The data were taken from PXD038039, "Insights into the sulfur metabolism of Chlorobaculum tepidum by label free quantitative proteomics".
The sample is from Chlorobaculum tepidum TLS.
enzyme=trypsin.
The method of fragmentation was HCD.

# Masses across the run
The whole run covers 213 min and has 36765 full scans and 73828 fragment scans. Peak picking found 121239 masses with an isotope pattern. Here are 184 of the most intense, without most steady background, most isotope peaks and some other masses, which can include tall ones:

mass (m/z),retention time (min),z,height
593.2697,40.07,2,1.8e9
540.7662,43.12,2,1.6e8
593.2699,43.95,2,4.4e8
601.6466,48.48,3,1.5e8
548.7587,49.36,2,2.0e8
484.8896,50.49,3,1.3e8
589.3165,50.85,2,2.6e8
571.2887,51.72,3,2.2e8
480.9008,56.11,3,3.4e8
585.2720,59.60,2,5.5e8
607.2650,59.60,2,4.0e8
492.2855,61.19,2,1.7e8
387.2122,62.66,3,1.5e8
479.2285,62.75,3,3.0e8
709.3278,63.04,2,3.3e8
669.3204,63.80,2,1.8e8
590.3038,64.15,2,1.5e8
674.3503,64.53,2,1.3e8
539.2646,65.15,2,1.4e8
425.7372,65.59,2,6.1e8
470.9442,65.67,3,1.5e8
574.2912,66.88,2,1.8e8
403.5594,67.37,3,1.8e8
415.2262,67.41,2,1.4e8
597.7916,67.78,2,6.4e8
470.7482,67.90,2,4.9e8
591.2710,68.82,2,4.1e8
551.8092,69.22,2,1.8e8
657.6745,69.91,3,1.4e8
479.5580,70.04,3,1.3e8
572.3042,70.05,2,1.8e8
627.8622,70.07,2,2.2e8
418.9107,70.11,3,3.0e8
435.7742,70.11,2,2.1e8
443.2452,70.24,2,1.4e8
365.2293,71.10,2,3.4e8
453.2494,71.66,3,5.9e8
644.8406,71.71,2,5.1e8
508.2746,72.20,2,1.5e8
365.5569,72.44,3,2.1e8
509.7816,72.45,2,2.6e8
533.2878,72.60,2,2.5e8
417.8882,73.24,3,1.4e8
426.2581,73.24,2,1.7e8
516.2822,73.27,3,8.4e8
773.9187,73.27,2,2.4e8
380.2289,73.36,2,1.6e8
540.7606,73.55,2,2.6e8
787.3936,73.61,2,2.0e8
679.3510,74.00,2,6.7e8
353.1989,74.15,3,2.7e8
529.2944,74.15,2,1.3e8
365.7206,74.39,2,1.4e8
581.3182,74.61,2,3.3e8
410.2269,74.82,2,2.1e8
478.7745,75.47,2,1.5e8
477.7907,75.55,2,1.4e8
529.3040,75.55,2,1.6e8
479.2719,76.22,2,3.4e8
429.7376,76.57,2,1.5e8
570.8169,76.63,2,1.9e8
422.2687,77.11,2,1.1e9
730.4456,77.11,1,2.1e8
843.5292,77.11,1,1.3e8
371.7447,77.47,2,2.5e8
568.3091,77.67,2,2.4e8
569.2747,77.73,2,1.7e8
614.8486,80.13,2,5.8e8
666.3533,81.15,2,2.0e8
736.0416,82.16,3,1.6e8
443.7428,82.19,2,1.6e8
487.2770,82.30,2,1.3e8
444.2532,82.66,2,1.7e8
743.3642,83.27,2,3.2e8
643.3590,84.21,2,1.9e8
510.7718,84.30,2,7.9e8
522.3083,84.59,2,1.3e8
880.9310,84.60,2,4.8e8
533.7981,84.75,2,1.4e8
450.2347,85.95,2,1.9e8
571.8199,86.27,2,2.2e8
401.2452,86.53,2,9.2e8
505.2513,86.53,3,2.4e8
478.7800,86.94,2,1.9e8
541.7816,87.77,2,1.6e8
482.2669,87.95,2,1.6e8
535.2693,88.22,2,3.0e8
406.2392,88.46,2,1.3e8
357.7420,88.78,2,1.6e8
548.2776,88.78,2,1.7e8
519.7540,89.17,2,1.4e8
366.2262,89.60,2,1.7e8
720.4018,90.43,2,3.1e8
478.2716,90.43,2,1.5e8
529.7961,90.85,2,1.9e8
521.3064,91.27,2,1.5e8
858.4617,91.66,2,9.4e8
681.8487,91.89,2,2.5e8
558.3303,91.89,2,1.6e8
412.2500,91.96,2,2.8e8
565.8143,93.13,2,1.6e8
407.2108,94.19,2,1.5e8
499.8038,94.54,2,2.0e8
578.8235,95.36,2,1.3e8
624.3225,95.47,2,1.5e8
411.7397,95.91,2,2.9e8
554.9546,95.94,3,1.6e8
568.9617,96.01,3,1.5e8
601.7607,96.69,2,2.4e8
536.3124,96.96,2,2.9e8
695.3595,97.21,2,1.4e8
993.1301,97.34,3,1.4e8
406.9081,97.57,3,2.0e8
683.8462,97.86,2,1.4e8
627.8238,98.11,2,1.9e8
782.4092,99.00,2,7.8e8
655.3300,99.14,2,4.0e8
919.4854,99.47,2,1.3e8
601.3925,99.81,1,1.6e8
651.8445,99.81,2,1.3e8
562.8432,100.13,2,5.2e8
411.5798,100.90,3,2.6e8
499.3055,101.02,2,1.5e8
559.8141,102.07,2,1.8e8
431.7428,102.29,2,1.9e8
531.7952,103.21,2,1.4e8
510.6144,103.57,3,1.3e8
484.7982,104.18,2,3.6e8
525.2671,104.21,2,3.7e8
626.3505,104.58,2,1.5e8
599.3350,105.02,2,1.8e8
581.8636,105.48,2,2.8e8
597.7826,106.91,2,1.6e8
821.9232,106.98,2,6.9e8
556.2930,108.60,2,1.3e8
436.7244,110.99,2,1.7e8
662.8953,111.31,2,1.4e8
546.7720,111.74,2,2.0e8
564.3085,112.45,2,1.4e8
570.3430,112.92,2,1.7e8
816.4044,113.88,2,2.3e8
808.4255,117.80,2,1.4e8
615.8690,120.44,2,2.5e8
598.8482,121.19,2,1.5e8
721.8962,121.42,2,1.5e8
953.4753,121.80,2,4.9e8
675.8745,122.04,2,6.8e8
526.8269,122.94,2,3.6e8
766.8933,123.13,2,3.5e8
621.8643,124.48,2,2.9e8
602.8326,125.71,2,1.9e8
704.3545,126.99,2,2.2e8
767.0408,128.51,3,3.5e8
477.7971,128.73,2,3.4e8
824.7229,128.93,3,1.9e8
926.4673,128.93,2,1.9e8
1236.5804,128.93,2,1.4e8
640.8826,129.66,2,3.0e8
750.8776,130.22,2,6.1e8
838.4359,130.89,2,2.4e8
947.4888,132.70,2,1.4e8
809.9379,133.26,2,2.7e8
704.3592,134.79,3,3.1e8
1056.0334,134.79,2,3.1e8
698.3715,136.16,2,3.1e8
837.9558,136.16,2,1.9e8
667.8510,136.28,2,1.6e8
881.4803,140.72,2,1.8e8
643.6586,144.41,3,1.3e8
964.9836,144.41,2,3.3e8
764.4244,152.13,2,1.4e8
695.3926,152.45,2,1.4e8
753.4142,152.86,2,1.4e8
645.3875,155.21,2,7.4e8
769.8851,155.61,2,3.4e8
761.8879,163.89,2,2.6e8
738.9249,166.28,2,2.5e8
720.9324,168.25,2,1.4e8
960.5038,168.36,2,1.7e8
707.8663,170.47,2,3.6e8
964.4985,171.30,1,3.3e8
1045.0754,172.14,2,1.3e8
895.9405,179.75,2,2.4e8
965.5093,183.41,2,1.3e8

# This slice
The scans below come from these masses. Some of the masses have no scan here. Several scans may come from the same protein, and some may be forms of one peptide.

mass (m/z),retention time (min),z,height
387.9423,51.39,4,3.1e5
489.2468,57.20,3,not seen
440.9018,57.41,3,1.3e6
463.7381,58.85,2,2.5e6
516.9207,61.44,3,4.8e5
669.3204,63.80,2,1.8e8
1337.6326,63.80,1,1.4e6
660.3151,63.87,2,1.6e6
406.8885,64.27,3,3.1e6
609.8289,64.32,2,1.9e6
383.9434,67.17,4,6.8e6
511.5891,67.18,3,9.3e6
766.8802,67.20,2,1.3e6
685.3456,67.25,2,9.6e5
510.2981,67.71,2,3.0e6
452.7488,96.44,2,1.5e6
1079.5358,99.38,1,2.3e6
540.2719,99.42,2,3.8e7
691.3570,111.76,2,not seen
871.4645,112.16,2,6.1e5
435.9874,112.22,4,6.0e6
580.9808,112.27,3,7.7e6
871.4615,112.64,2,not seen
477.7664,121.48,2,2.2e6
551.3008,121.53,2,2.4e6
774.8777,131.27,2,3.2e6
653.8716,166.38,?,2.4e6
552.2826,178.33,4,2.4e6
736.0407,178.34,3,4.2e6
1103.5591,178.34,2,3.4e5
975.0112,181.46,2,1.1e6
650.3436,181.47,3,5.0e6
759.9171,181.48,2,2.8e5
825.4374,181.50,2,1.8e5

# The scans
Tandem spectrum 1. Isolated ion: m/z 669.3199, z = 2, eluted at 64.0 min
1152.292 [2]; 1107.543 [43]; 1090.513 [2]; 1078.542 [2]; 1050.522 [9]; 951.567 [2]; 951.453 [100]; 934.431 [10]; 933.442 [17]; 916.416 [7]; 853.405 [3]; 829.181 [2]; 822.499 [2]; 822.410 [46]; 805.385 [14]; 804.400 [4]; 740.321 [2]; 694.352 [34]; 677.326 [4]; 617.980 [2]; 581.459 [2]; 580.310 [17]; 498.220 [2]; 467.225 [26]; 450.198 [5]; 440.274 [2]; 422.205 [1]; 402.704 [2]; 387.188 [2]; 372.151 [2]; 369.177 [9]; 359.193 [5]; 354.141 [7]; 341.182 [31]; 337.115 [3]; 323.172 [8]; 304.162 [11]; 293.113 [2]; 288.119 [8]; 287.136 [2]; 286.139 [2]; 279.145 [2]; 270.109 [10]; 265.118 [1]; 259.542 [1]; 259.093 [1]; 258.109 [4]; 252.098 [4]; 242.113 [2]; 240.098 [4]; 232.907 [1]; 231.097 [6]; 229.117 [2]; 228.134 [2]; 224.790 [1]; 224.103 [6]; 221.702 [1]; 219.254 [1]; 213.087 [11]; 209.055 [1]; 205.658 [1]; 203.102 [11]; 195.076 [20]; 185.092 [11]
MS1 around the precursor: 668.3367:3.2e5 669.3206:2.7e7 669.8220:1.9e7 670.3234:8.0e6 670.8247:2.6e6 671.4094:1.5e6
Marked peaks:
  304.162 y2 +ER
  467.225 y3 +Y
  580.310 y4 +L
  694.352 y5 +N
  822.410 y6 +Q
  951.453 y7 +E
  1050.522 y8 +V
  1107.543 y9 +G
  231.097 b2 +ET
  288.119 b3 +G
  387.188 b4 +V
  287.136 y2-NH3
  450.198 y3-NH3
  677.326 y5-NH3
  804.400 y6-H2O
  805.385 y6-NH3
  402.704 y6-H2O(2+)
  933.442 y7-H2O
  934.431 y7-NH3
  1090.513 y9-NH3
  213.087 b2-H2O
  270.109 b3-H2O
  369.177 b4-H2O
  498.220 b5-H2O
  740.321 b7-H2O
  853.405 b8-H2O
  203.102 a2
  359.193 a4
  228.134 NL internal
  229.117 VE internal
  240.098 EQ-H2O internal
  258.109 EQ internal
  265.118 YE-CO internal
  286.139 GVE internal
  293.113 YE internal
  354.141 EQN-H2O internal
  372.151 EQN internal
Hits: {"ETGVEQNLYER": "99%"}

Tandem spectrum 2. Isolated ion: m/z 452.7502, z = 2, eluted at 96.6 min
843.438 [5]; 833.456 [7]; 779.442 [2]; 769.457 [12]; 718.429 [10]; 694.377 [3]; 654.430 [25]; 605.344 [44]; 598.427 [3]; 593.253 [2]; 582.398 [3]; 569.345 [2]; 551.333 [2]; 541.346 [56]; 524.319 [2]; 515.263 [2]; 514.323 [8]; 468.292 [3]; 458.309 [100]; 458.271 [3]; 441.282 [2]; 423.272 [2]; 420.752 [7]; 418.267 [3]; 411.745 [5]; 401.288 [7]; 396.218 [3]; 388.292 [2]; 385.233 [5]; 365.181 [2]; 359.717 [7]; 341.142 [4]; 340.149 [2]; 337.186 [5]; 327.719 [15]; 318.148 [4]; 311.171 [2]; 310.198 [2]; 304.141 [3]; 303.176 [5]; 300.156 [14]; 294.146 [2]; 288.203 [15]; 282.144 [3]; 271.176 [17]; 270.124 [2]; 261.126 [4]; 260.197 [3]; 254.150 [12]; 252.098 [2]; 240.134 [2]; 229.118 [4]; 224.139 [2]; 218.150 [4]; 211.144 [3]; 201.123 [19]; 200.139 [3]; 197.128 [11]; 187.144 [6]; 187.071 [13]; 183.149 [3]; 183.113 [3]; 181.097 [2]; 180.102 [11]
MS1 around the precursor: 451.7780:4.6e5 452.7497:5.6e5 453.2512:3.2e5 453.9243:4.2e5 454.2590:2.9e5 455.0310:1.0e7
Marked peaks:
  288.203 y2 +IR
  401.288 y3 +I
  458.309 y4 +G
  605.344 y5 +M[+15.9949]
  303.176 y5(2+)
  718.429 y6 +L
  359.717 y6(2+)
  833.456 y7 +D
  187.071 b2 +AD
  300.156 b3 +L
  271.176 y2-NH3
  441.282 y4-NH3
  541.346 y5-CH4SO
  654.430 y6-CH4SO
  327.719 y6-CH4SO(2+)
  769.457 y7-CH4SO
  282.144 b3-H2O
  420.752 precursor-CH4SO(2+)
  201.123 DL-CO internal
  229.118 DL internal
  261.126 LM[+15.9949] internal
  318.148 LM[+15.9949]G internal
Hits: {"ADLM[+15.9949]GIIR": "99%"}

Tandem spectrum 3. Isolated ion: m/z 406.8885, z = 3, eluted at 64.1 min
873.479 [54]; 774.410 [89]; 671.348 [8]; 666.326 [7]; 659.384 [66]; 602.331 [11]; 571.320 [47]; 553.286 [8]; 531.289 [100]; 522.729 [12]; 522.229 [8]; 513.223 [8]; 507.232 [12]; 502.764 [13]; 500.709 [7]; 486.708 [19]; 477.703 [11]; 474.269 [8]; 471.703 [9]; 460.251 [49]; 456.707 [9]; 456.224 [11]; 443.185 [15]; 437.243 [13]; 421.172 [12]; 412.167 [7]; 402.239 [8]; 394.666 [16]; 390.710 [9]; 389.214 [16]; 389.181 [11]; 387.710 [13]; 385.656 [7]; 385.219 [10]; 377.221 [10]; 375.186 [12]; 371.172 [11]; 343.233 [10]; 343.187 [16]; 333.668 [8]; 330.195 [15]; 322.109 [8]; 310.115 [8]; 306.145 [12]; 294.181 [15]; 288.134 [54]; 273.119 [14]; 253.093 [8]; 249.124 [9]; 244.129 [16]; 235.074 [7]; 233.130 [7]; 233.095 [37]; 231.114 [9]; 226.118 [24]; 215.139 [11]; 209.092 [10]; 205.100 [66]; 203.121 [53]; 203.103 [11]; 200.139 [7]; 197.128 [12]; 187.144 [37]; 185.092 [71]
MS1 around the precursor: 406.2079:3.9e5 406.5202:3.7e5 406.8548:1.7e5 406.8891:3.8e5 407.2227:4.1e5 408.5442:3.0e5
Marked peaks:
  389.214 y3 +VDR
  460.251 y4 +A
  531.289 y5 +A
  659.384 y6 +K
  330.195 y6(2+)
  774.410 y7 +D
  387.710 y7(2+)
  873.479 y8 +V
  437.243 y8(2+)
  502.764 y9(2+) +M
  553.286 y10(2+) +T
  215.139 b2 +IT
  273.119 y2-NH3
  197.128 b2-H2O
  671.348 b6-NH3
  187.144 a2
  200.139 KA internal
  203.121 MV-CO internal
  205.100 TM-CO internal
  231.114 MV internal
  233.095 TM internal
  244.129 DK internal
Hits: {"ITMVDKAAVDR": "99%"}

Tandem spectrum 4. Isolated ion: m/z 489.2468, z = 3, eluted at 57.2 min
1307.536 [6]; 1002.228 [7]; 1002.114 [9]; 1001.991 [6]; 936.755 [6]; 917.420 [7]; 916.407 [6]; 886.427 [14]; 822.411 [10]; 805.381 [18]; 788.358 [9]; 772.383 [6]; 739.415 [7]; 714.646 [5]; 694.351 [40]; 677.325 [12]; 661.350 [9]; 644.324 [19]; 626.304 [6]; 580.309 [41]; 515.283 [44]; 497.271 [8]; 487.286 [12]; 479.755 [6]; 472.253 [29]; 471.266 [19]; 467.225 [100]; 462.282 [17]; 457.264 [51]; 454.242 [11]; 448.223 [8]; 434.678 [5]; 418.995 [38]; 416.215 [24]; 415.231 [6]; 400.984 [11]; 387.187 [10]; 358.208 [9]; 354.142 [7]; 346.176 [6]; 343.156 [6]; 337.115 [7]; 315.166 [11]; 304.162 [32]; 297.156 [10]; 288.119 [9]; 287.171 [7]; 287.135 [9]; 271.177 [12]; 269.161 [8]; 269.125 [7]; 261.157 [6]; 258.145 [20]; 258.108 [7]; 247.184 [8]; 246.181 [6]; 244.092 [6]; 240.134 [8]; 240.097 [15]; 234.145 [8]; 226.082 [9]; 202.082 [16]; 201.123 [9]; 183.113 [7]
Relative to scan 1, the neutral mass is about 128.09 Da heavier. Recurring here: scan 1's y2, y3, y4, y5 and y6. Moved by the same mass: scan 1's b3 to 416.215 (b4 here), b4 to 515.283 (b5 here).
Marked peaks:
  304.162 y2 +ER
  467.225 y3 +Y
  580.309 y4 +L
  694.351 y5 +N
  822.411 y6 +Q
  258.145 b2 +KE
  416.215 b4 +TG
  515.283 b5 +V
  644.324 b6 +E
  772.383 b7 +Q
  886.427 b8 +N
  287.135 y2-NH3
  677.325 y5-NH3
  805.381 y6-NH3
  240.134 b2-H2O
  497.271 b5-H2O
  487.286 a5
  240.097 EQ-H2O internal
  258.108 EQ internal
  288.119 ETG internal
  387.187 ETGV internal
Hits: {"KETGVEQNLYER": "99%"}

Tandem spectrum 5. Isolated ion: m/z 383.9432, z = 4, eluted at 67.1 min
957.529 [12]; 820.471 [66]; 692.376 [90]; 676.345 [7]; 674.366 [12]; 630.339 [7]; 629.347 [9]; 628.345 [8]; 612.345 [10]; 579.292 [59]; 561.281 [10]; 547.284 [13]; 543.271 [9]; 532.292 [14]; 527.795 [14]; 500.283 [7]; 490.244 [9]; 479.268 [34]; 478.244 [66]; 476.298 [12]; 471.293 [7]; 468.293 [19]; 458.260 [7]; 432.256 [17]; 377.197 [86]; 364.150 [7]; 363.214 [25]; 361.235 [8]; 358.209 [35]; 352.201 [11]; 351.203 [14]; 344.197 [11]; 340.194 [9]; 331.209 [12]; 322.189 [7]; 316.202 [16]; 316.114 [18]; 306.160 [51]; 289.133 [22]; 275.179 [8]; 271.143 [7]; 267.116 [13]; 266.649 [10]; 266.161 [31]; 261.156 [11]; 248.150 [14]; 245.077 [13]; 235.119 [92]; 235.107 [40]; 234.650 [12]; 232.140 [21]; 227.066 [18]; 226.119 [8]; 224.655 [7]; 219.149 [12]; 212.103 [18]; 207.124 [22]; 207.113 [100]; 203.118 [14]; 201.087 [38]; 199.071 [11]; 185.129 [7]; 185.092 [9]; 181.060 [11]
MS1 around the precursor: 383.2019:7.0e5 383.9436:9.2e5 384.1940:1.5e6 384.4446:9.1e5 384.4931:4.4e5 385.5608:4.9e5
Marked peaks:
  306.160 y2 +MR
  377.197 y3 +A
  478.244 y4 +T
  579.292 y5 +T
  692.376 y6 +L
  820.471 y7 +K
  957.529 y8 +H
  479.268 y8(2+)
  527.795 y9(2+) +P
  352.201 y9(3+)
  235.107 b2 +YA
  364.150 b3 +E
  289.133 y2-NH3
  561.281 y5-H2O
  674.366 y6-H2O
  676.345 y12-H2O(2+)
  207.113 a2
  201.087 AE internal
  207.124 PH-CO internal
  227.066 ED-H2O internal
  235.119 PH internal
  245.077 ED internal
  266.161 HK internal
  316.114 AED internal
  363.214 PHK internal
  476.298 PHKL internal
Hits: {"YAEDPHKLTTAMR": "99%"}

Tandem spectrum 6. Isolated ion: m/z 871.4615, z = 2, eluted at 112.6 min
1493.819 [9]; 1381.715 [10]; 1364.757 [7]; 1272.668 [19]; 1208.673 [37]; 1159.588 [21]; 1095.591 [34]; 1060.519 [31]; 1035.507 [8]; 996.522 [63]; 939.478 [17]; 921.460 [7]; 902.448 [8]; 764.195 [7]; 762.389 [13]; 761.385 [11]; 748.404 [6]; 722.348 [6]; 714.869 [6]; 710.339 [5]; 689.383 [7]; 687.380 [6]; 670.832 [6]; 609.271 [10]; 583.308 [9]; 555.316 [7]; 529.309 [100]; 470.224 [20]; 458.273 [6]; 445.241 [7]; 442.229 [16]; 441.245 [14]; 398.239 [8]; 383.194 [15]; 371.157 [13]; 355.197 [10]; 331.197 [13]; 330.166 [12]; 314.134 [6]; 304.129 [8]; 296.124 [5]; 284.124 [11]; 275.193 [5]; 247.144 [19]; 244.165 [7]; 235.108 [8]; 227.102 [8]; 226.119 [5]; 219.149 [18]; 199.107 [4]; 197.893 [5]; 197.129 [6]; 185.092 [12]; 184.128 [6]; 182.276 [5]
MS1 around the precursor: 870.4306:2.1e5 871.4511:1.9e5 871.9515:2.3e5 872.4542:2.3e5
Marked peaks:
  331.197 y3 +PSK
  445.241 y4 +N
  687.380 y6 +KN
  939.478 y8 +HD
  583.308 y10(2+) +LI
  1381.715 y12 +SE
  247.144 b2 +VF
  689.383 b6
  921.460 y8-H2O
  1035.507 y9-NH3
  219.149 a2
Hits: {"VFISELIHDKNNPSK isolated at M+1": "90%"}

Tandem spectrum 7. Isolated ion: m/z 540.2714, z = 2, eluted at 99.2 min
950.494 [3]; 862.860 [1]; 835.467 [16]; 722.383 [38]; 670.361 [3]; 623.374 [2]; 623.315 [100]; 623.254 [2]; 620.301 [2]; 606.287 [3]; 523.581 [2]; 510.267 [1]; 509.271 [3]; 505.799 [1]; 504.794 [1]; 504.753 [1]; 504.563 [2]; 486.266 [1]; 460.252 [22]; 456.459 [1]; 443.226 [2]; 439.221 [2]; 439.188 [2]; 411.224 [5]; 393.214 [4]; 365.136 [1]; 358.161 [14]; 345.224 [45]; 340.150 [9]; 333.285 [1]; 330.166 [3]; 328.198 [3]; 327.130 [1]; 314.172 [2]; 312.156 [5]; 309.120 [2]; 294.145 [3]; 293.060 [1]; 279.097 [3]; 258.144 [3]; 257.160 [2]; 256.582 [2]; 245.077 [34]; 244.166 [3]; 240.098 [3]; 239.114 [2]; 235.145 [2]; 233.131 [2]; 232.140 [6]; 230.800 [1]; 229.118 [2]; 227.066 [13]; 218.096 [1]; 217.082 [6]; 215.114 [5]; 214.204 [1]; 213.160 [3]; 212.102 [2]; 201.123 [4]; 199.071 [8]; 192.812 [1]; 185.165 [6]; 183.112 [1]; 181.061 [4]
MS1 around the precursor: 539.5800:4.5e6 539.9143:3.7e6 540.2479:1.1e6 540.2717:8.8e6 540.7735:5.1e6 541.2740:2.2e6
Marked peaks:
  232.140 y2 +GR
  345.224 y3 +L
  460.252 y4 +D
  623.315 y5 +Y
  722.383 y6 +V
  835.467 y7 +L
  950.494 y8 +D
  245.077 b2 +ED
  358.161 b3 +L
  215.114 y2-NH3
  328.198 y3-NH3
  443.226 y4-NH3
  606.287 y5-NH3
  227.066 b2-H2O
  340.150 b3-H2O
  439.221 b4-H2O
  217.082 a2
  330.166 a3
  185.165 LV-CO internal
  201.123 DL-CO internal
  213.160 LV internal
  229.118 DL internal
  279.097 YD internal
Hits: {"EDLVYDLGR": "99%"}

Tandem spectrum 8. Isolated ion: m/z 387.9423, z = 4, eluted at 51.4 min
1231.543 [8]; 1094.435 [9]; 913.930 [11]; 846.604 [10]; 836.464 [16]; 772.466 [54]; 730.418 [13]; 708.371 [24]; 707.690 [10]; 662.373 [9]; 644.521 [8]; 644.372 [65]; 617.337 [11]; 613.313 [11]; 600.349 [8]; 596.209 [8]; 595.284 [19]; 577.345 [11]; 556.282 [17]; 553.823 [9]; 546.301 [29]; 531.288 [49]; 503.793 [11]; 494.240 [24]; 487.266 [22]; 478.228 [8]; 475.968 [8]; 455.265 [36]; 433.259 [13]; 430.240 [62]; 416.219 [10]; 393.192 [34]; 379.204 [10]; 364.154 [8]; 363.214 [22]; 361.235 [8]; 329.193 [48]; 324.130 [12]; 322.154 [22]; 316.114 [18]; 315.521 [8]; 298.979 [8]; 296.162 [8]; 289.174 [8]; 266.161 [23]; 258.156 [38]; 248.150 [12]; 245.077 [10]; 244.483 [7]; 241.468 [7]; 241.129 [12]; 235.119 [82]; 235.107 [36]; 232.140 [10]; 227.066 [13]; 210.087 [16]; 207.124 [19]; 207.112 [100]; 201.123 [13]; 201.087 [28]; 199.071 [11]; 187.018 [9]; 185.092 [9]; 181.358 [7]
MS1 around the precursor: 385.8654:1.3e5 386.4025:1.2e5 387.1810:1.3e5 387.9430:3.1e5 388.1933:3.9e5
Compared with scan 5, this peptide measures about 16.00 Da heavier. The peaks in common include that scan's b2 and b3. Moved by the same mass: that scan's y2 to 322.154, y3 to 393.192, y4 to 494.240, y5 to 595.284, y6 to 708.371.
Marked peaks:
  322.154 y2 +M[+15.9949]R
  393.192 y3 +A
  494.240 y4 +T
  595.284 y5 +T
  708.371 y6 +L
  836.464 y7 +K
  487.266 y8(2+) +H
  235.107 b2 +YA
  364.154 b3 +E
  258.156 y2-CH4SO
  329.193 y3-CH4SO
  430.240 y4-CH4SO
  531.288 y5-CH4SO
  644.372 y6-CH4SO
  772.466 y7-CH4SO
  455.265 y8-CH4SO(2+)
  207.112 a2
  316.114 AED internal
  363.214 PHK internal
  577.345 PHKLT internal
Hits: {"YAEDPHKLTTAM[+15.9949]R": "99%"}

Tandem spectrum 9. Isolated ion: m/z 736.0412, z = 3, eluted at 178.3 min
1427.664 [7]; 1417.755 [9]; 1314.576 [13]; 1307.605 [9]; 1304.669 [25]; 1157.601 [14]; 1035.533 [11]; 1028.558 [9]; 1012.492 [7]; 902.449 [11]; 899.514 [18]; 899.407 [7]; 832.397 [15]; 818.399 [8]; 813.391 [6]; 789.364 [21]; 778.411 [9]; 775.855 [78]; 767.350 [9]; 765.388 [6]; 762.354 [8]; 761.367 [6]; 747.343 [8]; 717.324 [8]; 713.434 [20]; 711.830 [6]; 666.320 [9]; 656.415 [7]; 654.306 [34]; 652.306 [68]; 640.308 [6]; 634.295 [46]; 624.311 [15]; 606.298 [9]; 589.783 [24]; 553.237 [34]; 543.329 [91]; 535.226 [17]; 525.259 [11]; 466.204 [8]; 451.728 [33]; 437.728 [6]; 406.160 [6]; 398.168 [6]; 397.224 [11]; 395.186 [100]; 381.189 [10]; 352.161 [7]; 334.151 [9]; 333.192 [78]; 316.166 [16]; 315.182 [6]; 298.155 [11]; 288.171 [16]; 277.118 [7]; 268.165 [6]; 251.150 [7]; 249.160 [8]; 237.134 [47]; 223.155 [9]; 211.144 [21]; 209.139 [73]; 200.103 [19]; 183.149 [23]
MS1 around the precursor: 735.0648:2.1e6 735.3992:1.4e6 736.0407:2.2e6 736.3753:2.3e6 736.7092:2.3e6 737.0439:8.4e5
Marked peaks:
  333.192 y2 +WK
  543.329 y4 +PI
  656.415 y5 +L
  713.434 y6 +G
  899.514 y7 +W
  1028.558 y8 +E
  1157.601 y9 +E
  1304.669 y10 +F
  1417.755 y11 +L
  237.134 b2 +HV
  352.161 b3 +D
  466.204 b4 +N
  553.237 b5 +S
  652.306 b6 +V
  789.364 b7 +H
  395.186 b7(2+)
  902.449 b8 +L
  451.728 b8(2+)
  525.259 b9(2+) +F
  589.783 b10(2+) +E
  1307.605 b11 +E
  654.306 b11(2+)
  747.343 b12(2+) +W
  775.855 b13(2+) +G
  832.397 b14(2+) +L
  315.182 y2-H2O
  316.166 y2-NH3
  334.151 b3-H2O
  535.226 b5-H2O
  634.295 b6-H2O
  209.139 a2
  624.311 a6
  761.367 a7
  183.149 LP-CO internal
  211.144 LP internal
  223.155 HL-CO internal
  251.150 HL internal
  268.165 GLP internal
  277.118 FE internal
  397.224 PIW internal
  406.160 FEE internal
Hits: {"HVDNSVHLFEEWGLPIWK": "99%"}

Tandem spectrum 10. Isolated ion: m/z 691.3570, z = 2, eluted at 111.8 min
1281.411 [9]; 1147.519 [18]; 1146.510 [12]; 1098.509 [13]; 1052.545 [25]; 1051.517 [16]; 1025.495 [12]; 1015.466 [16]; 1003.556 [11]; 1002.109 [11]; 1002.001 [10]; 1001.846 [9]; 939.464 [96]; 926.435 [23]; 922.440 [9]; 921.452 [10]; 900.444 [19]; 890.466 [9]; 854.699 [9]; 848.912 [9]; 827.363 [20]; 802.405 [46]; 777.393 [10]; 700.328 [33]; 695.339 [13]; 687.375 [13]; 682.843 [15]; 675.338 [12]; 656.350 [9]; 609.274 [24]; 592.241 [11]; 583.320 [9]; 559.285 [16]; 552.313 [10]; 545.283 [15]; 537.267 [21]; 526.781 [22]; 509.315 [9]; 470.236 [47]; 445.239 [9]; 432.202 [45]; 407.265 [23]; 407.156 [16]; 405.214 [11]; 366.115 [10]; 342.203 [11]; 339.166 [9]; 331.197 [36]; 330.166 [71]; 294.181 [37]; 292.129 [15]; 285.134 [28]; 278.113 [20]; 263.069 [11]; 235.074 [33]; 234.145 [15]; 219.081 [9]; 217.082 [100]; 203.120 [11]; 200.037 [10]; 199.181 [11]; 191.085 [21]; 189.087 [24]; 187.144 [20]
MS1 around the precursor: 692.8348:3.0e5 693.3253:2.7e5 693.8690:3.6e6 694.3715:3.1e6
Marked peaks:
  234.145 y2 +SK
  331.197 y3 +P
  445.239 y4 +N
  559.285 y5 +N
  687.375 y6 +K
  802.405 y7 +D
  939.464 y8 +H
  470.236 y8(2+)
  1052.545 y9 +I
  526.781 y9(2+)
  583.320 y10(2+) +L
  217.082 b2 +SE
  330.166 b3 +L
  695.339 b6 +IHD
  1051.517 b9 +KNN
  921.452 y8-H2O
  922.440 y8-NH3
  339.166 b6-H2O(2+)
  189.087 a2
  682.843 precursor-NH3(2+)
Hits: {"SELIHDKNNPSK": "99%"}

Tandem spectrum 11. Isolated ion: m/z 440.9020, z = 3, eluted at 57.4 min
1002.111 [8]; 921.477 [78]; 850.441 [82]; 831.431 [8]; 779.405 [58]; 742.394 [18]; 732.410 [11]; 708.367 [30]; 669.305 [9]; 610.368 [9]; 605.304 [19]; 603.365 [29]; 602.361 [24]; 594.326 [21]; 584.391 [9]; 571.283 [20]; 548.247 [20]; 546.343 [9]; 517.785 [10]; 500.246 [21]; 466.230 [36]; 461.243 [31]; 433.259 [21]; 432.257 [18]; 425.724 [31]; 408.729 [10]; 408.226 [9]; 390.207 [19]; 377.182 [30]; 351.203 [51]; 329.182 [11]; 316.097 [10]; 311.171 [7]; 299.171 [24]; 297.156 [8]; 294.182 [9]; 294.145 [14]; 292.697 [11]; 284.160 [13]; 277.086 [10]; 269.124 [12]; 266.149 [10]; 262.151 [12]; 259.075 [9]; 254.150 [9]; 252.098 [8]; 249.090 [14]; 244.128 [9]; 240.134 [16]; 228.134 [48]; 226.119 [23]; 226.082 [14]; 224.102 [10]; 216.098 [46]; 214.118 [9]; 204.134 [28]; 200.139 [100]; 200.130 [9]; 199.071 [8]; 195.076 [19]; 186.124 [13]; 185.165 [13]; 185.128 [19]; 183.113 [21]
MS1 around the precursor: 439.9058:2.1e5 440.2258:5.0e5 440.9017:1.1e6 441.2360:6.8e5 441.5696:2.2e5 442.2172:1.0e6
Marked peaks:
  204.134 y2 +GK
  351.203 y3 +F
  466.230 y4 +D
  594.326 y5 +K
  708.367 y6 +N
  779.405 y7 +A
  390.207 y7(2+)
  850.441 y8 +A
  425.724 y8(2+)
  921.477 y9 +A
  461.243 y9(2+)
  517.785 y10(2+) +L
  186.124 y2-H2O
  269.124 b3-H2O
  214.118 AAA internal
  299.171 NLA internal
  311.171 TNL-H2O internal
  329.182 TNL internal
Hits: {"ATNLAAANKDFGK": "99%"}

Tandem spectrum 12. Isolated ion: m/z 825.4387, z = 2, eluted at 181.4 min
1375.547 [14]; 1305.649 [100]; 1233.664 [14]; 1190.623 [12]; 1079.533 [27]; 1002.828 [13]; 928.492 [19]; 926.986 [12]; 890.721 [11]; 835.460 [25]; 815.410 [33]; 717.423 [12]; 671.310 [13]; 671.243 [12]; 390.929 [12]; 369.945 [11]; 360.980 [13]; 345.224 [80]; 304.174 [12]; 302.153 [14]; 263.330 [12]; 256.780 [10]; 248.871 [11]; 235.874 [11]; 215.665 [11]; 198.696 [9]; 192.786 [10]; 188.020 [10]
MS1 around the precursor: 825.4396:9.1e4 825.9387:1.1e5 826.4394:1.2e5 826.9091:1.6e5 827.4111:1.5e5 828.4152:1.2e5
Relative to scan 7, the neutral mass is about 570.33 Da heavier. The peaks in common include scan 7's y3 and y7. Moved by the same mass: that scan's b2 to 815.410 (b7 here), b3 to 928.492 (b8 here).
Marked peaks:
  345.224 y3 +LGR
  835.460 y7
  1079.533 y9 +ED
  302.153 b3 +MGI
  815.410 b7
  928.492 b8 +L
  1190.623 b10 +VY
  1305.649 b11 +D
Hits: {"MGIIREDLVYDLGR": "90%"}

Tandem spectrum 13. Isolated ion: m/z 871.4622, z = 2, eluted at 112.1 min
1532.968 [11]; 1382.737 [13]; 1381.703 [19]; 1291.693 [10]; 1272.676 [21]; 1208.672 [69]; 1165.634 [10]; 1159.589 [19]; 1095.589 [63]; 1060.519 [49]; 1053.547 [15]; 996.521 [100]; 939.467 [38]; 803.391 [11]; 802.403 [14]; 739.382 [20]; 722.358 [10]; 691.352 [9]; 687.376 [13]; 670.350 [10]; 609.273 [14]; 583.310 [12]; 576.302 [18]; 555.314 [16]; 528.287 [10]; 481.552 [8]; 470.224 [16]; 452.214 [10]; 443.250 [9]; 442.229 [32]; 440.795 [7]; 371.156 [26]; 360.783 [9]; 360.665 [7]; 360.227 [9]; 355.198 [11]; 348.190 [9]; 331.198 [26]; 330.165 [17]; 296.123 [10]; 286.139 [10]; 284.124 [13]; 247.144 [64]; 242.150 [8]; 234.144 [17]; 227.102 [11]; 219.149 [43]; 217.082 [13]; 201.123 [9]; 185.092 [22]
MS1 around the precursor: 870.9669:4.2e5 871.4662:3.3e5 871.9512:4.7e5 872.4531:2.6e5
Marked peaks:
  234.144 y2 +SK
  331.198 y3 +P
  687.376 y6 +KNN
  802.403 y7 +D
  939.467 y8 +H
  1165.634 y10 +LI
  1381.703 y12 +SE
  691.352 y12(2+)
  247.144 b2 +VF
  360.227 b3 +I
  576.302 b5 +SE
  670.350 y6-NH3
  739.382 y13-NH3(2+)
  219.149 a2
  330.165 ISE internal
  348.190 FIS internal
  443.250 ISEL internal
Hits: {"VFISELIHDKNNPSK isolated at M+1": "90%"}

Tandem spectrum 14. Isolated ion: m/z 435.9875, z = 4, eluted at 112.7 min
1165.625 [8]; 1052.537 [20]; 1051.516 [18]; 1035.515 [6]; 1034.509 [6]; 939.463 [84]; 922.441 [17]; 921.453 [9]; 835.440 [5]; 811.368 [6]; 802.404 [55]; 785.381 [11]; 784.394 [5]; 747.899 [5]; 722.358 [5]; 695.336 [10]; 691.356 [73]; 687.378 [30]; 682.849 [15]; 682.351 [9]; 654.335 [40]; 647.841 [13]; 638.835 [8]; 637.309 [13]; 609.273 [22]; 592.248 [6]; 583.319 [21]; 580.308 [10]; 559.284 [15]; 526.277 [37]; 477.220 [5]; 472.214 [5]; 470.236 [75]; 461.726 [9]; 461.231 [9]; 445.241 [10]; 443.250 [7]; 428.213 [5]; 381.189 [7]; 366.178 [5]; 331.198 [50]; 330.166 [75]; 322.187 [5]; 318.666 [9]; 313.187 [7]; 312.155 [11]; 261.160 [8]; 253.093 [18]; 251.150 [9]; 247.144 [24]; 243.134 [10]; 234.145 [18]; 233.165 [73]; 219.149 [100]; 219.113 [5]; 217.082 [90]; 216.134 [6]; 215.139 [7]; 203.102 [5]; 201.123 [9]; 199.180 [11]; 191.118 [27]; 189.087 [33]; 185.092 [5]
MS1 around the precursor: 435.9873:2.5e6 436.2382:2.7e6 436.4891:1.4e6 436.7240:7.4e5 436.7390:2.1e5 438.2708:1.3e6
Against scan 10, this peptide measures about 359.22 Da heavier. The peaks in common include that scan's y3, y4, y5, y6, y7, y8, y8(2+) and y10(2+).
Marked peaks:
  234.145 y2 +SK
  331.198 y3 +P
  445.241 y4 +N
  559.284 y5 +N
  687.378 y6 +K
  802.404 y7 +D
  939.463 y8 +H
  470.236 y8(2+)
  1165.625 y10 +LI
  583.319 y10(2+)
  647.841 y11(2+) +E
  691.356 y12(2+) +S
  747.899 y13(2+) +I
  247.144 b2 +VF
  216.134 y2-H2O
  313.187 y3-H2O
  428.213 y4-NH3
  784.394 y7-H2O
  785.381 y7-NH3
  921.453 y8-H2O
  922.441 y8-NH3
  461.231 y8-H2O(2+)
  461.726 y8-NH3(2+)
  1035.515 y9-NH3
  638.835 y11-H2O(2+)
  682.351 y12-H2O(2+)
  682.849 y12-NH3(2+)
  219.149 a2
  185.092 PS internal
  189.087 SE-CO internal
  201.123 IS internal
  215.139 EL-CO internal
  217.082 SE internal
  233.165 FI-CO internal
  243.134 EL internal
  251.150 IH internal
  253.093 HD internal
  261.160 FI internal
  312.155 ISE-H2O internal
  330.166 ISE internal
  366.178 IHD internal
  381.189 HDK internal
  443.250 ISEL internal
  472.214 DKNN internal
Hits: {"VFISELIHDKNNPSK": "99%"}

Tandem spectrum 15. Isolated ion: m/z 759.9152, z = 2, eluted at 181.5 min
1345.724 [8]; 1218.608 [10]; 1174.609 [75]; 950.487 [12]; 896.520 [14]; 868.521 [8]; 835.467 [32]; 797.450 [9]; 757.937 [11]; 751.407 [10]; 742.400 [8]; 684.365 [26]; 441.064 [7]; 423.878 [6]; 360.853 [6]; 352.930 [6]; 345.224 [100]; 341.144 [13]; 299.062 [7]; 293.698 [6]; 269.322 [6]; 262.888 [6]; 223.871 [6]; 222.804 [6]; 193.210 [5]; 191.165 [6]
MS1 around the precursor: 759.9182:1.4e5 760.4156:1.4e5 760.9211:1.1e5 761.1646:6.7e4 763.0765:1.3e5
Against scan 12, the neutral mass is about 131.05 Da lighter. The two peak together, so the shorter may have broken off the longer in the ion source. The peaks in common include scan 12's y3 and y7. Shifted by that mass: that scan's b7 to 684.365 (b6 here), b8 to 797.450 (b7 here), b11 to 1174.609 (b10 here).
Marked peaks:
  345.224 y3 +LGR
  835.467 y7
  950.487 y8 +D
  684.365 b6
  797.450 b7 +L
  896.520 b8 +V
  1174.609 b10 +YD
  1218.608 y10-NH3
  868.521 a8
  751.407 precursor-NH3(2+)
Hits: {"GIIREDLVYDLGR": "90%"}

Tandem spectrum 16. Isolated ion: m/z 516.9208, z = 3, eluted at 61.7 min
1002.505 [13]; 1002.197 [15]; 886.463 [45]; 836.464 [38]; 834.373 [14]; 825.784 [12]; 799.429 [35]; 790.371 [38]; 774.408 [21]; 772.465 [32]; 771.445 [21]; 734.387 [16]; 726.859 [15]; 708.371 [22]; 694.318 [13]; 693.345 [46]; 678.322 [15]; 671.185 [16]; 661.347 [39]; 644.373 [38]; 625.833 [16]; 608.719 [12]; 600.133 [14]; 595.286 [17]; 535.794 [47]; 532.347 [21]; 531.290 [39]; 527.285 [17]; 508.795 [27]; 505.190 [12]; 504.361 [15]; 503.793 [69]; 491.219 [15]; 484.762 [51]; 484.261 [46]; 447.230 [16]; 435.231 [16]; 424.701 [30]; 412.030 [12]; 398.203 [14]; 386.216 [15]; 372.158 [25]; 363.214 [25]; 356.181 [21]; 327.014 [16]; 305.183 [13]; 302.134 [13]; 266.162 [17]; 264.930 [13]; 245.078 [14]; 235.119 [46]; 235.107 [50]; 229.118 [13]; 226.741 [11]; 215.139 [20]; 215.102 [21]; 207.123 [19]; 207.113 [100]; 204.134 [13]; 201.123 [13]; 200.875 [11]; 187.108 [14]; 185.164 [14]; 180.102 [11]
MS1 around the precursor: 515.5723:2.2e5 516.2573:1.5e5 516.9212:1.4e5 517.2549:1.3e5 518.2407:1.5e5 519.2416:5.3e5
Same neutral mass as scan 8, in a different charge state, but 10 min later. Shared peaks include scan 8's b2, y5, y6 and y7.
Marked peaks:
  595.286 y5
  708.371 y6 +L
  836.464 y7 +K
  535.794 y9(2+) +PH
  693.345 y12(2+) +AED
  235.107 b2 +YA
  531.290 y5-CH4SO
  644.373 y6-CH4SO
  772.465 y7-CH4SO
  503.793 y9-CH4SO(2+)
  661.347 y12-CH4SO(2+)
  207.113 a2
  363.214 PHK internal
Hits: {"YAEDPHKLTTAM[+15.9949]R": "99%"}

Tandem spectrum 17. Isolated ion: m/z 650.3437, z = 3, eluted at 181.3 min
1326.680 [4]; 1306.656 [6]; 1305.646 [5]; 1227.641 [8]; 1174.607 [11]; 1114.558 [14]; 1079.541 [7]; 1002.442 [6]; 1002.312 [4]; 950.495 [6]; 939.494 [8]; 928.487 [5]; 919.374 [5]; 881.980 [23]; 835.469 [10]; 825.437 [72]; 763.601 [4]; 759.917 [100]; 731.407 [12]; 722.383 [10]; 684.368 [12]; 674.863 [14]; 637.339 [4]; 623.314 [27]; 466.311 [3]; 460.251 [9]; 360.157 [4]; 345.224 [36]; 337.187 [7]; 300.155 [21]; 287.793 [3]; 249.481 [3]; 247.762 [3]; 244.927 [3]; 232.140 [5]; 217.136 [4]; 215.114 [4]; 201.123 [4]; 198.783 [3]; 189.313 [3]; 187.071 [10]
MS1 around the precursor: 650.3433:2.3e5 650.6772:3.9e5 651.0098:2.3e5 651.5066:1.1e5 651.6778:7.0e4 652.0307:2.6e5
Relative to scan 12, this peptide measures about 299.15 Da heavier. The two peak together, so the shorter may have broken off the longer in the ion source. Shared peaks include scan 12's y3, y7 and y9. Shifted by that mass: scan 12's b7 to 1114.558 (b10 here), b8 to 1227.641 (b11 here).
Marked peaks:
  232.140 y2 +GR
  345.224 y3 +L
  460.251 y4 +D
  623.314 y5 +Y
  722.383 y6 +V
  835.469 y7 +L
  950.495 y8 +D
  1079.541 y9 +E
  674.863 y11(2+) +IR
  731.407 y12(2+) +I
  759.917 y13(2+) +G
  825.437 y14(2+) +M
  881.980 y15(2+) +L
  939.494 y16(2+) +D
  187.071 b2 +AD
  300.155 b3 +L
  1114.558 b10
  1227.641 b11 +L
  215.114 y2-NH3
  360.157 DLM internal
Hits: {"ADLMGIIREDLVYDLGR": "99%"}

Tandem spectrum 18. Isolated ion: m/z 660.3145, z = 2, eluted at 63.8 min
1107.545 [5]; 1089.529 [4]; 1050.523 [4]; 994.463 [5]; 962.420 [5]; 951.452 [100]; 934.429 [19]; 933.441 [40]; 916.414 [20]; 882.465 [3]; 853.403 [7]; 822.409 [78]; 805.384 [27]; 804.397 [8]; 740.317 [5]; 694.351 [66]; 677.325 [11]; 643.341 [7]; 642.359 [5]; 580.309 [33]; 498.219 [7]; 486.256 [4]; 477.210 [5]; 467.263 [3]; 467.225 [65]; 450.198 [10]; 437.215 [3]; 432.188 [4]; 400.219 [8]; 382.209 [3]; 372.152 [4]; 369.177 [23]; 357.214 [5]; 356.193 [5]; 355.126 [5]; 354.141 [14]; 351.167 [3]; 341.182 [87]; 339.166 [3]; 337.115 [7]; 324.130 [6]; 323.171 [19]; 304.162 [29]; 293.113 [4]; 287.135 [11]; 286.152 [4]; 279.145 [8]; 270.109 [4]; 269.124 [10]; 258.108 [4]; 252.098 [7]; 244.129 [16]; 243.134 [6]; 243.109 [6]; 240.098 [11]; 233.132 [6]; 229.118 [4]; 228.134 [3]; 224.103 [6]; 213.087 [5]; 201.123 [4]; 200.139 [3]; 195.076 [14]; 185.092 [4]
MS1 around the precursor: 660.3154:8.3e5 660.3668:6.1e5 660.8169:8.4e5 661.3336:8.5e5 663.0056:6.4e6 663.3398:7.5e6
Against scan 1, the neutral mass is about 18.01 Da lighter. Recurring here: that scan's y2, y3, y4, y5, y6, y7, y8 and y9. Shifted by that mass: that scan's b2 to 213.087, b3 to 270.109, b4 to 369.177.
Marked peaks:
  304.162 y2 +ER
  467.225 y3 +Y
  580.309 y4 +L
  694.351 y5 +N
  822.409 y6 +Q
  951.452 y7 +E
  1050.523 y8 +V
  1107.545 y9 +G
  213.087 b2 +[-18.0106]-ET
  270.109 b3 +G
  369.177 b4 +V
  498.219 b5 +E
  740.317 b7 +QN
  853.403 b8 +L
  286.152 y2-H2O
  287.135 y2-NH3
  450.198 y3-NH3
  677.325 y5-NH3
  339.166 y5-NH3(2+)
  804.397 y6-H2O
  805.384 y6-NH3
  933.441 y7-H2O
  934.429 y7-NH3
  1089.529 y9-H2O
  195.076 b2-H2O
  252.098 b3-H2O
  351.167 b4-H2O
  185.092 a2
  341.182 a4
  200.139 NL-CO internal
  201.123 VE-CO internal
  228.134 NL internal
  229.118 VE internal
  240.098 EQ-H2O internal
  243.109 QN internal
  258.108 EQ internal
  293.113 YE internal
  354.141 EQN-H2O internal
  356.193 QNL internal
  372.152 EQN internal
Hits: {"[-18.0106]-ETGVEQNLYER": "75%"}

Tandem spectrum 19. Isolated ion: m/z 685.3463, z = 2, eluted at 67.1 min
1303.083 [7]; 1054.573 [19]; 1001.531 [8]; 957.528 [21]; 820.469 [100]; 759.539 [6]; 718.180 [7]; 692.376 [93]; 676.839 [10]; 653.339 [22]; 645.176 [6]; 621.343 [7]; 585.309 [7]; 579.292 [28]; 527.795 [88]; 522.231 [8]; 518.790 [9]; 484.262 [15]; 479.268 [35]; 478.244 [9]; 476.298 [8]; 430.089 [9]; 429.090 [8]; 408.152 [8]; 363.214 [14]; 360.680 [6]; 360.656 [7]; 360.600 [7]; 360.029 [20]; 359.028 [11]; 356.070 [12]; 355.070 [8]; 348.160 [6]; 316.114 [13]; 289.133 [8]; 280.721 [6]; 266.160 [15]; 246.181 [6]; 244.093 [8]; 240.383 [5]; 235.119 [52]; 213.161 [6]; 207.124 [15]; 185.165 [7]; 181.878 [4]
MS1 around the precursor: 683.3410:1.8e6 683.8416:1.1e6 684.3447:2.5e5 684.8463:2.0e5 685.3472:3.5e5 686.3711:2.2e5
Against scan 5, this peptide measures about 163.07 Da lighter. Recurring here: that scan's y4, y5, y6, y7, y8, y8(2+) and y9(2+).
Marked peaks:
  478.244 y4
  579.292 y5 +T
  692.376 y6 +L
  820.469 y7 +K
  957.528 y8 +H
  479.268 y8(2+)
  1054.573 y9 +P
  527.795 y9(2+)
  585.309 y10(2+) +D
  316.114 b3 +AED
  289.133 y2-NH3
  518.790 y9-H2O(2+)
  676.839 precursor-NH3(2+)
  207.124 PH-CO internal
  235.119 PH internal
  266.160 HK internal
  363.214 PHK internal
  476.298 PHKL internal
Hits: {"AEDPHKLTTAMR": "99%"}

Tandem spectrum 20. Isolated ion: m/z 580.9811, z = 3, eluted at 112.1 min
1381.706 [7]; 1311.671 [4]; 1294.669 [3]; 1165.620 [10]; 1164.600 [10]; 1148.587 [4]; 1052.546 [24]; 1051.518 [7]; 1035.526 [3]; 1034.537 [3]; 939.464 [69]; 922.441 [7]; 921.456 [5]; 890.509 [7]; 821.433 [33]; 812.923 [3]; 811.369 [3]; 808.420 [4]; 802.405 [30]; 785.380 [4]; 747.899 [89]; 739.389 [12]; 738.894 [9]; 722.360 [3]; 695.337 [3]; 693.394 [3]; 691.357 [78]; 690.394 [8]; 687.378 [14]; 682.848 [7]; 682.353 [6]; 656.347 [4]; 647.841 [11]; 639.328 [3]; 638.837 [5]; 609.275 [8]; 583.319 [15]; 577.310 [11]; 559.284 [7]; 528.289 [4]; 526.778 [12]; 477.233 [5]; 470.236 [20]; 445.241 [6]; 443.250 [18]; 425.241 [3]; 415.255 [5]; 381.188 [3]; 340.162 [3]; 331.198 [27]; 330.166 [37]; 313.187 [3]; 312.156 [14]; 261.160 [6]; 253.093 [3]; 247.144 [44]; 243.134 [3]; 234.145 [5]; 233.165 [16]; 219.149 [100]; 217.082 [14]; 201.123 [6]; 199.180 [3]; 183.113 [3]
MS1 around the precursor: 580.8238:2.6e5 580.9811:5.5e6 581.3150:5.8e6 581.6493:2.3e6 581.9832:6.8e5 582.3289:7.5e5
Same neutral mass as scan 14, in a different charge state. Recurring here: that scan's y6, y7, y8, y8(2+), y10(2+), y11(2+), y12(2+) and y13(2+).
Marked peaks:
  234.145 y2 +SK
  331.198 y3 +P
  445.241 y4 +N
  559.284 y5 +N
  687.378 y6 +K
  802.405 y7 +D
  939.464 y8 +H
  470.236 y8(2+)
  1052.546 y9 +I
  526.778 y9(2+)
  583.319 y10(2+) +L
  1294.669 y11 +E
  647.841 y11(2+)
  1381.706 y12 +S
  691.357 y12(2+)
  747.899 y13(2+) +I
  821.433 y14(2+) +F
  247.144 b2 +VF
  313.187 y3-H2O
  785.380 y7-NH3
  921.456 y8-H2O
  922.441 y8-NH3
  1034.537 y9-H2O
  1035.526 y9-NH3
  638.837 y11-H2O(2+)
  639.328 y11-NH3(2+)
  682.353 y12-H2O(2+)
  682.848 y12-NH3(2+)
  738.894 y13-H2O(2+)
  739.389 y13-NH3(2+)
  812.923 y14-NH3(2+)
  219.149 a2
  183.113 IS-H2O internal
  201.123 IS internal
  217.082 SE internal
  233.165 FI-CO internal
  243.134 EL internal
  253.093 HD internal
  261.160 FI internal
  312.156 ISE-H2O internal
  330.166 ISE internal
  381.188 HDK internal
  443.250 ISEL internal
  477.233 FISE internal
Hits: {"VFISELIHDKNNPSK": "99%"}

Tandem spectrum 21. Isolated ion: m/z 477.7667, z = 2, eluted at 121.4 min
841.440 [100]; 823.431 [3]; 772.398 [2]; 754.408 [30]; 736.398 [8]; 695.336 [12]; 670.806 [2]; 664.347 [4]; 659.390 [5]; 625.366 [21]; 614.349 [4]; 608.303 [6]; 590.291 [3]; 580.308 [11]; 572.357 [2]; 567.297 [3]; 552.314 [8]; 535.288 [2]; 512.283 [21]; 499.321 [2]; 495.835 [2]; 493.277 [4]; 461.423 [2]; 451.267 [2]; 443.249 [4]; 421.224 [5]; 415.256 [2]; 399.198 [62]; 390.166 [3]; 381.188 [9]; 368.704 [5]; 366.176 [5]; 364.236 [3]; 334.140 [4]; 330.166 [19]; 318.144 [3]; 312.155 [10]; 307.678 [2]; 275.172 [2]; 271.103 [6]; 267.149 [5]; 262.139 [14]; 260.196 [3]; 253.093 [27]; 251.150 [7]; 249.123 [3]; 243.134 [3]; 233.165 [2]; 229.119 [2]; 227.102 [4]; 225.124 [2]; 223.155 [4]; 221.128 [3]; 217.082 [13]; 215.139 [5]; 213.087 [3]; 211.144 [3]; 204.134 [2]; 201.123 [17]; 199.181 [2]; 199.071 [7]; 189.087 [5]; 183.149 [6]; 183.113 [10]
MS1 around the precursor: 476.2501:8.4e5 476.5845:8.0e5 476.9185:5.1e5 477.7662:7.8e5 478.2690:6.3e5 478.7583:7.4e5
Marked peaks:
  262.139 y2 +DK
  399.198 y3 +H
  512.283 y4 +I
  625.366 y5 +L
  754.408 y6 +E
  841.440 y7 +S
  421.224 y7(2+)
  201.123 b2 +IS
  330.166 b3 +E
  443.249 b4 +L
  381.188 y3-H2O
  736.398 y6-H2O
  368.704 y6-H2O(2+)
  823.431 y7-H2O
  183.113 b2-H2O
  312.155 b3-H2O
  415.256 a4
  189.087 SE-CO internal
  199.071 SE-H2O internal
  215.139 EL-CO internal
  217.082 SE internal
  223.155 IH-CO internal
  225.124 EL-H2O internal
  243.134 EL internal
  251.150 IH internal
  253.093 HD internal
  364.236 LIH internal
  366.176 IHD internal
  493.277 ELIH internal
Hits: {"ISELIHDK": "99%"}

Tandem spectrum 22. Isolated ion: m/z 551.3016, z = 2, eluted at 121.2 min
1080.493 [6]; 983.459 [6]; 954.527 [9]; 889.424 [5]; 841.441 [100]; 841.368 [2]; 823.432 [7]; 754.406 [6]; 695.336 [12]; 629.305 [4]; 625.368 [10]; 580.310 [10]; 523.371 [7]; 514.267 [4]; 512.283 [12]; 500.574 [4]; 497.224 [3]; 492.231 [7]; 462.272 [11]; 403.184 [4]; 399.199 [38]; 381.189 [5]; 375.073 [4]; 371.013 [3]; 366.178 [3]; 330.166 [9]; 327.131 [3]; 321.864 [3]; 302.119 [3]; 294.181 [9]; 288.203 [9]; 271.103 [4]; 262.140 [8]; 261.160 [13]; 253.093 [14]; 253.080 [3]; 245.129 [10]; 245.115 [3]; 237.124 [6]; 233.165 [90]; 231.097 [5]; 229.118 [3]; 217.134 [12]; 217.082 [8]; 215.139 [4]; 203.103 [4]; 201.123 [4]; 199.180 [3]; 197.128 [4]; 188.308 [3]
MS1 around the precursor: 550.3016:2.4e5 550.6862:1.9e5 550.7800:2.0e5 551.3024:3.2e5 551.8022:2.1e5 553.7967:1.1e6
Relative to scan 21, this peptide measures about 147.07 Da heavier. Shared peaks include scan 21's y2, y3, y4, y5, y6 and y7.
Marked peaks:
  262.140 y2 +DK
  399.199 y3 +H
  512.283 y4 +I
  625.368 y5 +L
  754.406 y6 +E
  841.441 y7 +S
  954.527 y8 +I
  261.160 b2 +FI
  245.115 y2-NH3
  381.189 y3-H2O
  823.432 y7-H2O
  233.165 a2
  201.123 IS internal
  217.082 SE internal
  253.093 HD internal
  330.166 ISE internal
  366.178 IHD internal
Hits: {"FISELIHDK": "99%"}

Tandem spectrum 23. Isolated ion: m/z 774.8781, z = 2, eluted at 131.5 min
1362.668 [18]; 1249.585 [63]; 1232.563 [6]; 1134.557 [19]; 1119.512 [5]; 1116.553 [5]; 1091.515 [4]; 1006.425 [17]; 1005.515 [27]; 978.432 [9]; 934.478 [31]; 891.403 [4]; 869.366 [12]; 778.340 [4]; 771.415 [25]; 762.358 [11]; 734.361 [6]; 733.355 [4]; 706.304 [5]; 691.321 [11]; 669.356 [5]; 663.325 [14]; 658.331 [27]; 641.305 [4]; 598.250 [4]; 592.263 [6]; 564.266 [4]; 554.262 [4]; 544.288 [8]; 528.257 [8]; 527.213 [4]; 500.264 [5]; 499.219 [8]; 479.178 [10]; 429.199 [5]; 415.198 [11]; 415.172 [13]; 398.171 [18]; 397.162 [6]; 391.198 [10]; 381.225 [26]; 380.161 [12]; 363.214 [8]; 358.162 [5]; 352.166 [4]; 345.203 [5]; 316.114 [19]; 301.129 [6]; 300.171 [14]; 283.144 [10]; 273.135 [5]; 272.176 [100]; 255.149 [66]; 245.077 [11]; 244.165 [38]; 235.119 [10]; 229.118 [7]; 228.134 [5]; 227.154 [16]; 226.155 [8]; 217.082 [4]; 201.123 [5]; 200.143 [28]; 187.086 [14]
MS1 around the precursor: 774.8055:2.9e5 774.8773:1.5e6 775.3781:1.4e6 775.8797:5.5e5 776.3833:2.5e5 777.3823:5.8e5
Marked peaks:
  479.178 b4
  528.257 b9(2+)
Hits: {"YAEDPHKLTTAM[+15.9949]R": "50%"}

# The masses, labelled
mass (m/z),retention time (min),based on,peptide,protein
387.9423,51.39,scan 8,YAEDPHKLTTAM[+15.9949]R,apsA
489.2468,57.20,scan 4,KETGVEQNLYER,apsA
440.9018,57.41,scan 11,ATNLAAANKDFGK,apsA
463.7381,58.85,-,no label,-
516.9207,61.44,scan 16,YAEDPHKLTTAM[+15.9949]R,apsA
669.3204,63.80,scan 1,ETGVEQNLYER,apsA
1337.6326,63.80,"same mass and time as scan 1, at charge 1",ETGVEQNLYER,apsA
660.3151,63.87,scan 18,[-18.0106]-ETGVEQNLYER (uncertain),"apsA, if the peptide is right"
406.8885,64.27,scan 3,ITMVDKAAVDR,apsA
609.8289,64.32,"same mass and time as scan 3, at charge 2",ITMVDKAAVDR,apsA
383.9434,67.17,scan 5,YAEDPHKLTTAMR,apsA
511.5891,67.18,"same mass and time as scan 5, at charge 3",YAEDPHKLTTAMR,apsA
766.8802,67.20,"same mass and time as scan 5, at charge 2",YAEDPHKLTTAMR,apsA
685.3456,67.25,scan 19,AEDPHKLTTAMR,apsA
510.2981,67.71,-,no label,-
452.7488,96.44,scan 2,ADLM[+15.9949]GIIR,apsA
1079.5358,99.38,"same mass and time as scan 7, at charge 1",EDLVYDLGR,apsA
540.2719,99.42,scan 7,EDLVYDLGR,apsA
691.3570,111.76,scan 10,SELIHDKNNPSK,apsA
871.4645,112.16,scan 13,VFISELIHDKNNPSK isolated at M+1,apsA
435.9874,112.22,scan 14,VFISELIHDKNNPSK,apsA
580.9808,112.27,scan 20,VFISELIHDKNNPSK,apsA
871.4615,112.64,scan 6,VFISELIHDKNNPSK isolated at M+1,apsA
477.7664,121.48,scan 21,ISELIHDK,apsA
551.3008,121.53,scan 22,FISELIHDK,apsA
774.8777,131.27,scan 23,YAEDPHKLTTAM[+15.9949]R (uncertain),"apsA, if the peptide is right"
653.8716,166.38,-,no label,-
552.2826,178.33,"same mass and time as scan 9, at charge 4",HVDNSVHLFEEWGLPIWK,apsA
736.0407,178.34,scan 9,HVDNSVHLFEEWGLPIWK,apsA
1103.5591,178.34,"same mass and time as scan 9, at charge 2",HVDNSVHLFEEWGLPIWK,apsA
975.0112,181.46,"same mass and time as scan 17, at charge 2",ADLMGIIREDLVYDLGR,apsA
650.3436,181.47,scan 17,ADLMGIIREDLVYDLGR,apsA
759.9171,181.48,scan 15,GIIREDLVYDLGR,apsA
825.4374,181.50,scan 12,MGIIREDLVYDLGR,apsA

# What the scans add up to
- Scans 1, 2, 3, 4, 5, 6, 7, 8, 9, 10, 11, 12, 13, 14, 15, 16, 17, 19, 20, 21 and 22: 16 peptides of Adenylylsulfate reductase, alpha subunit (apsA, Q8KE27). These scans cover residues 50-60, 89-123, 178-204 and 310-335 of its 658 residues. Scans 18 and 23 may belong here too.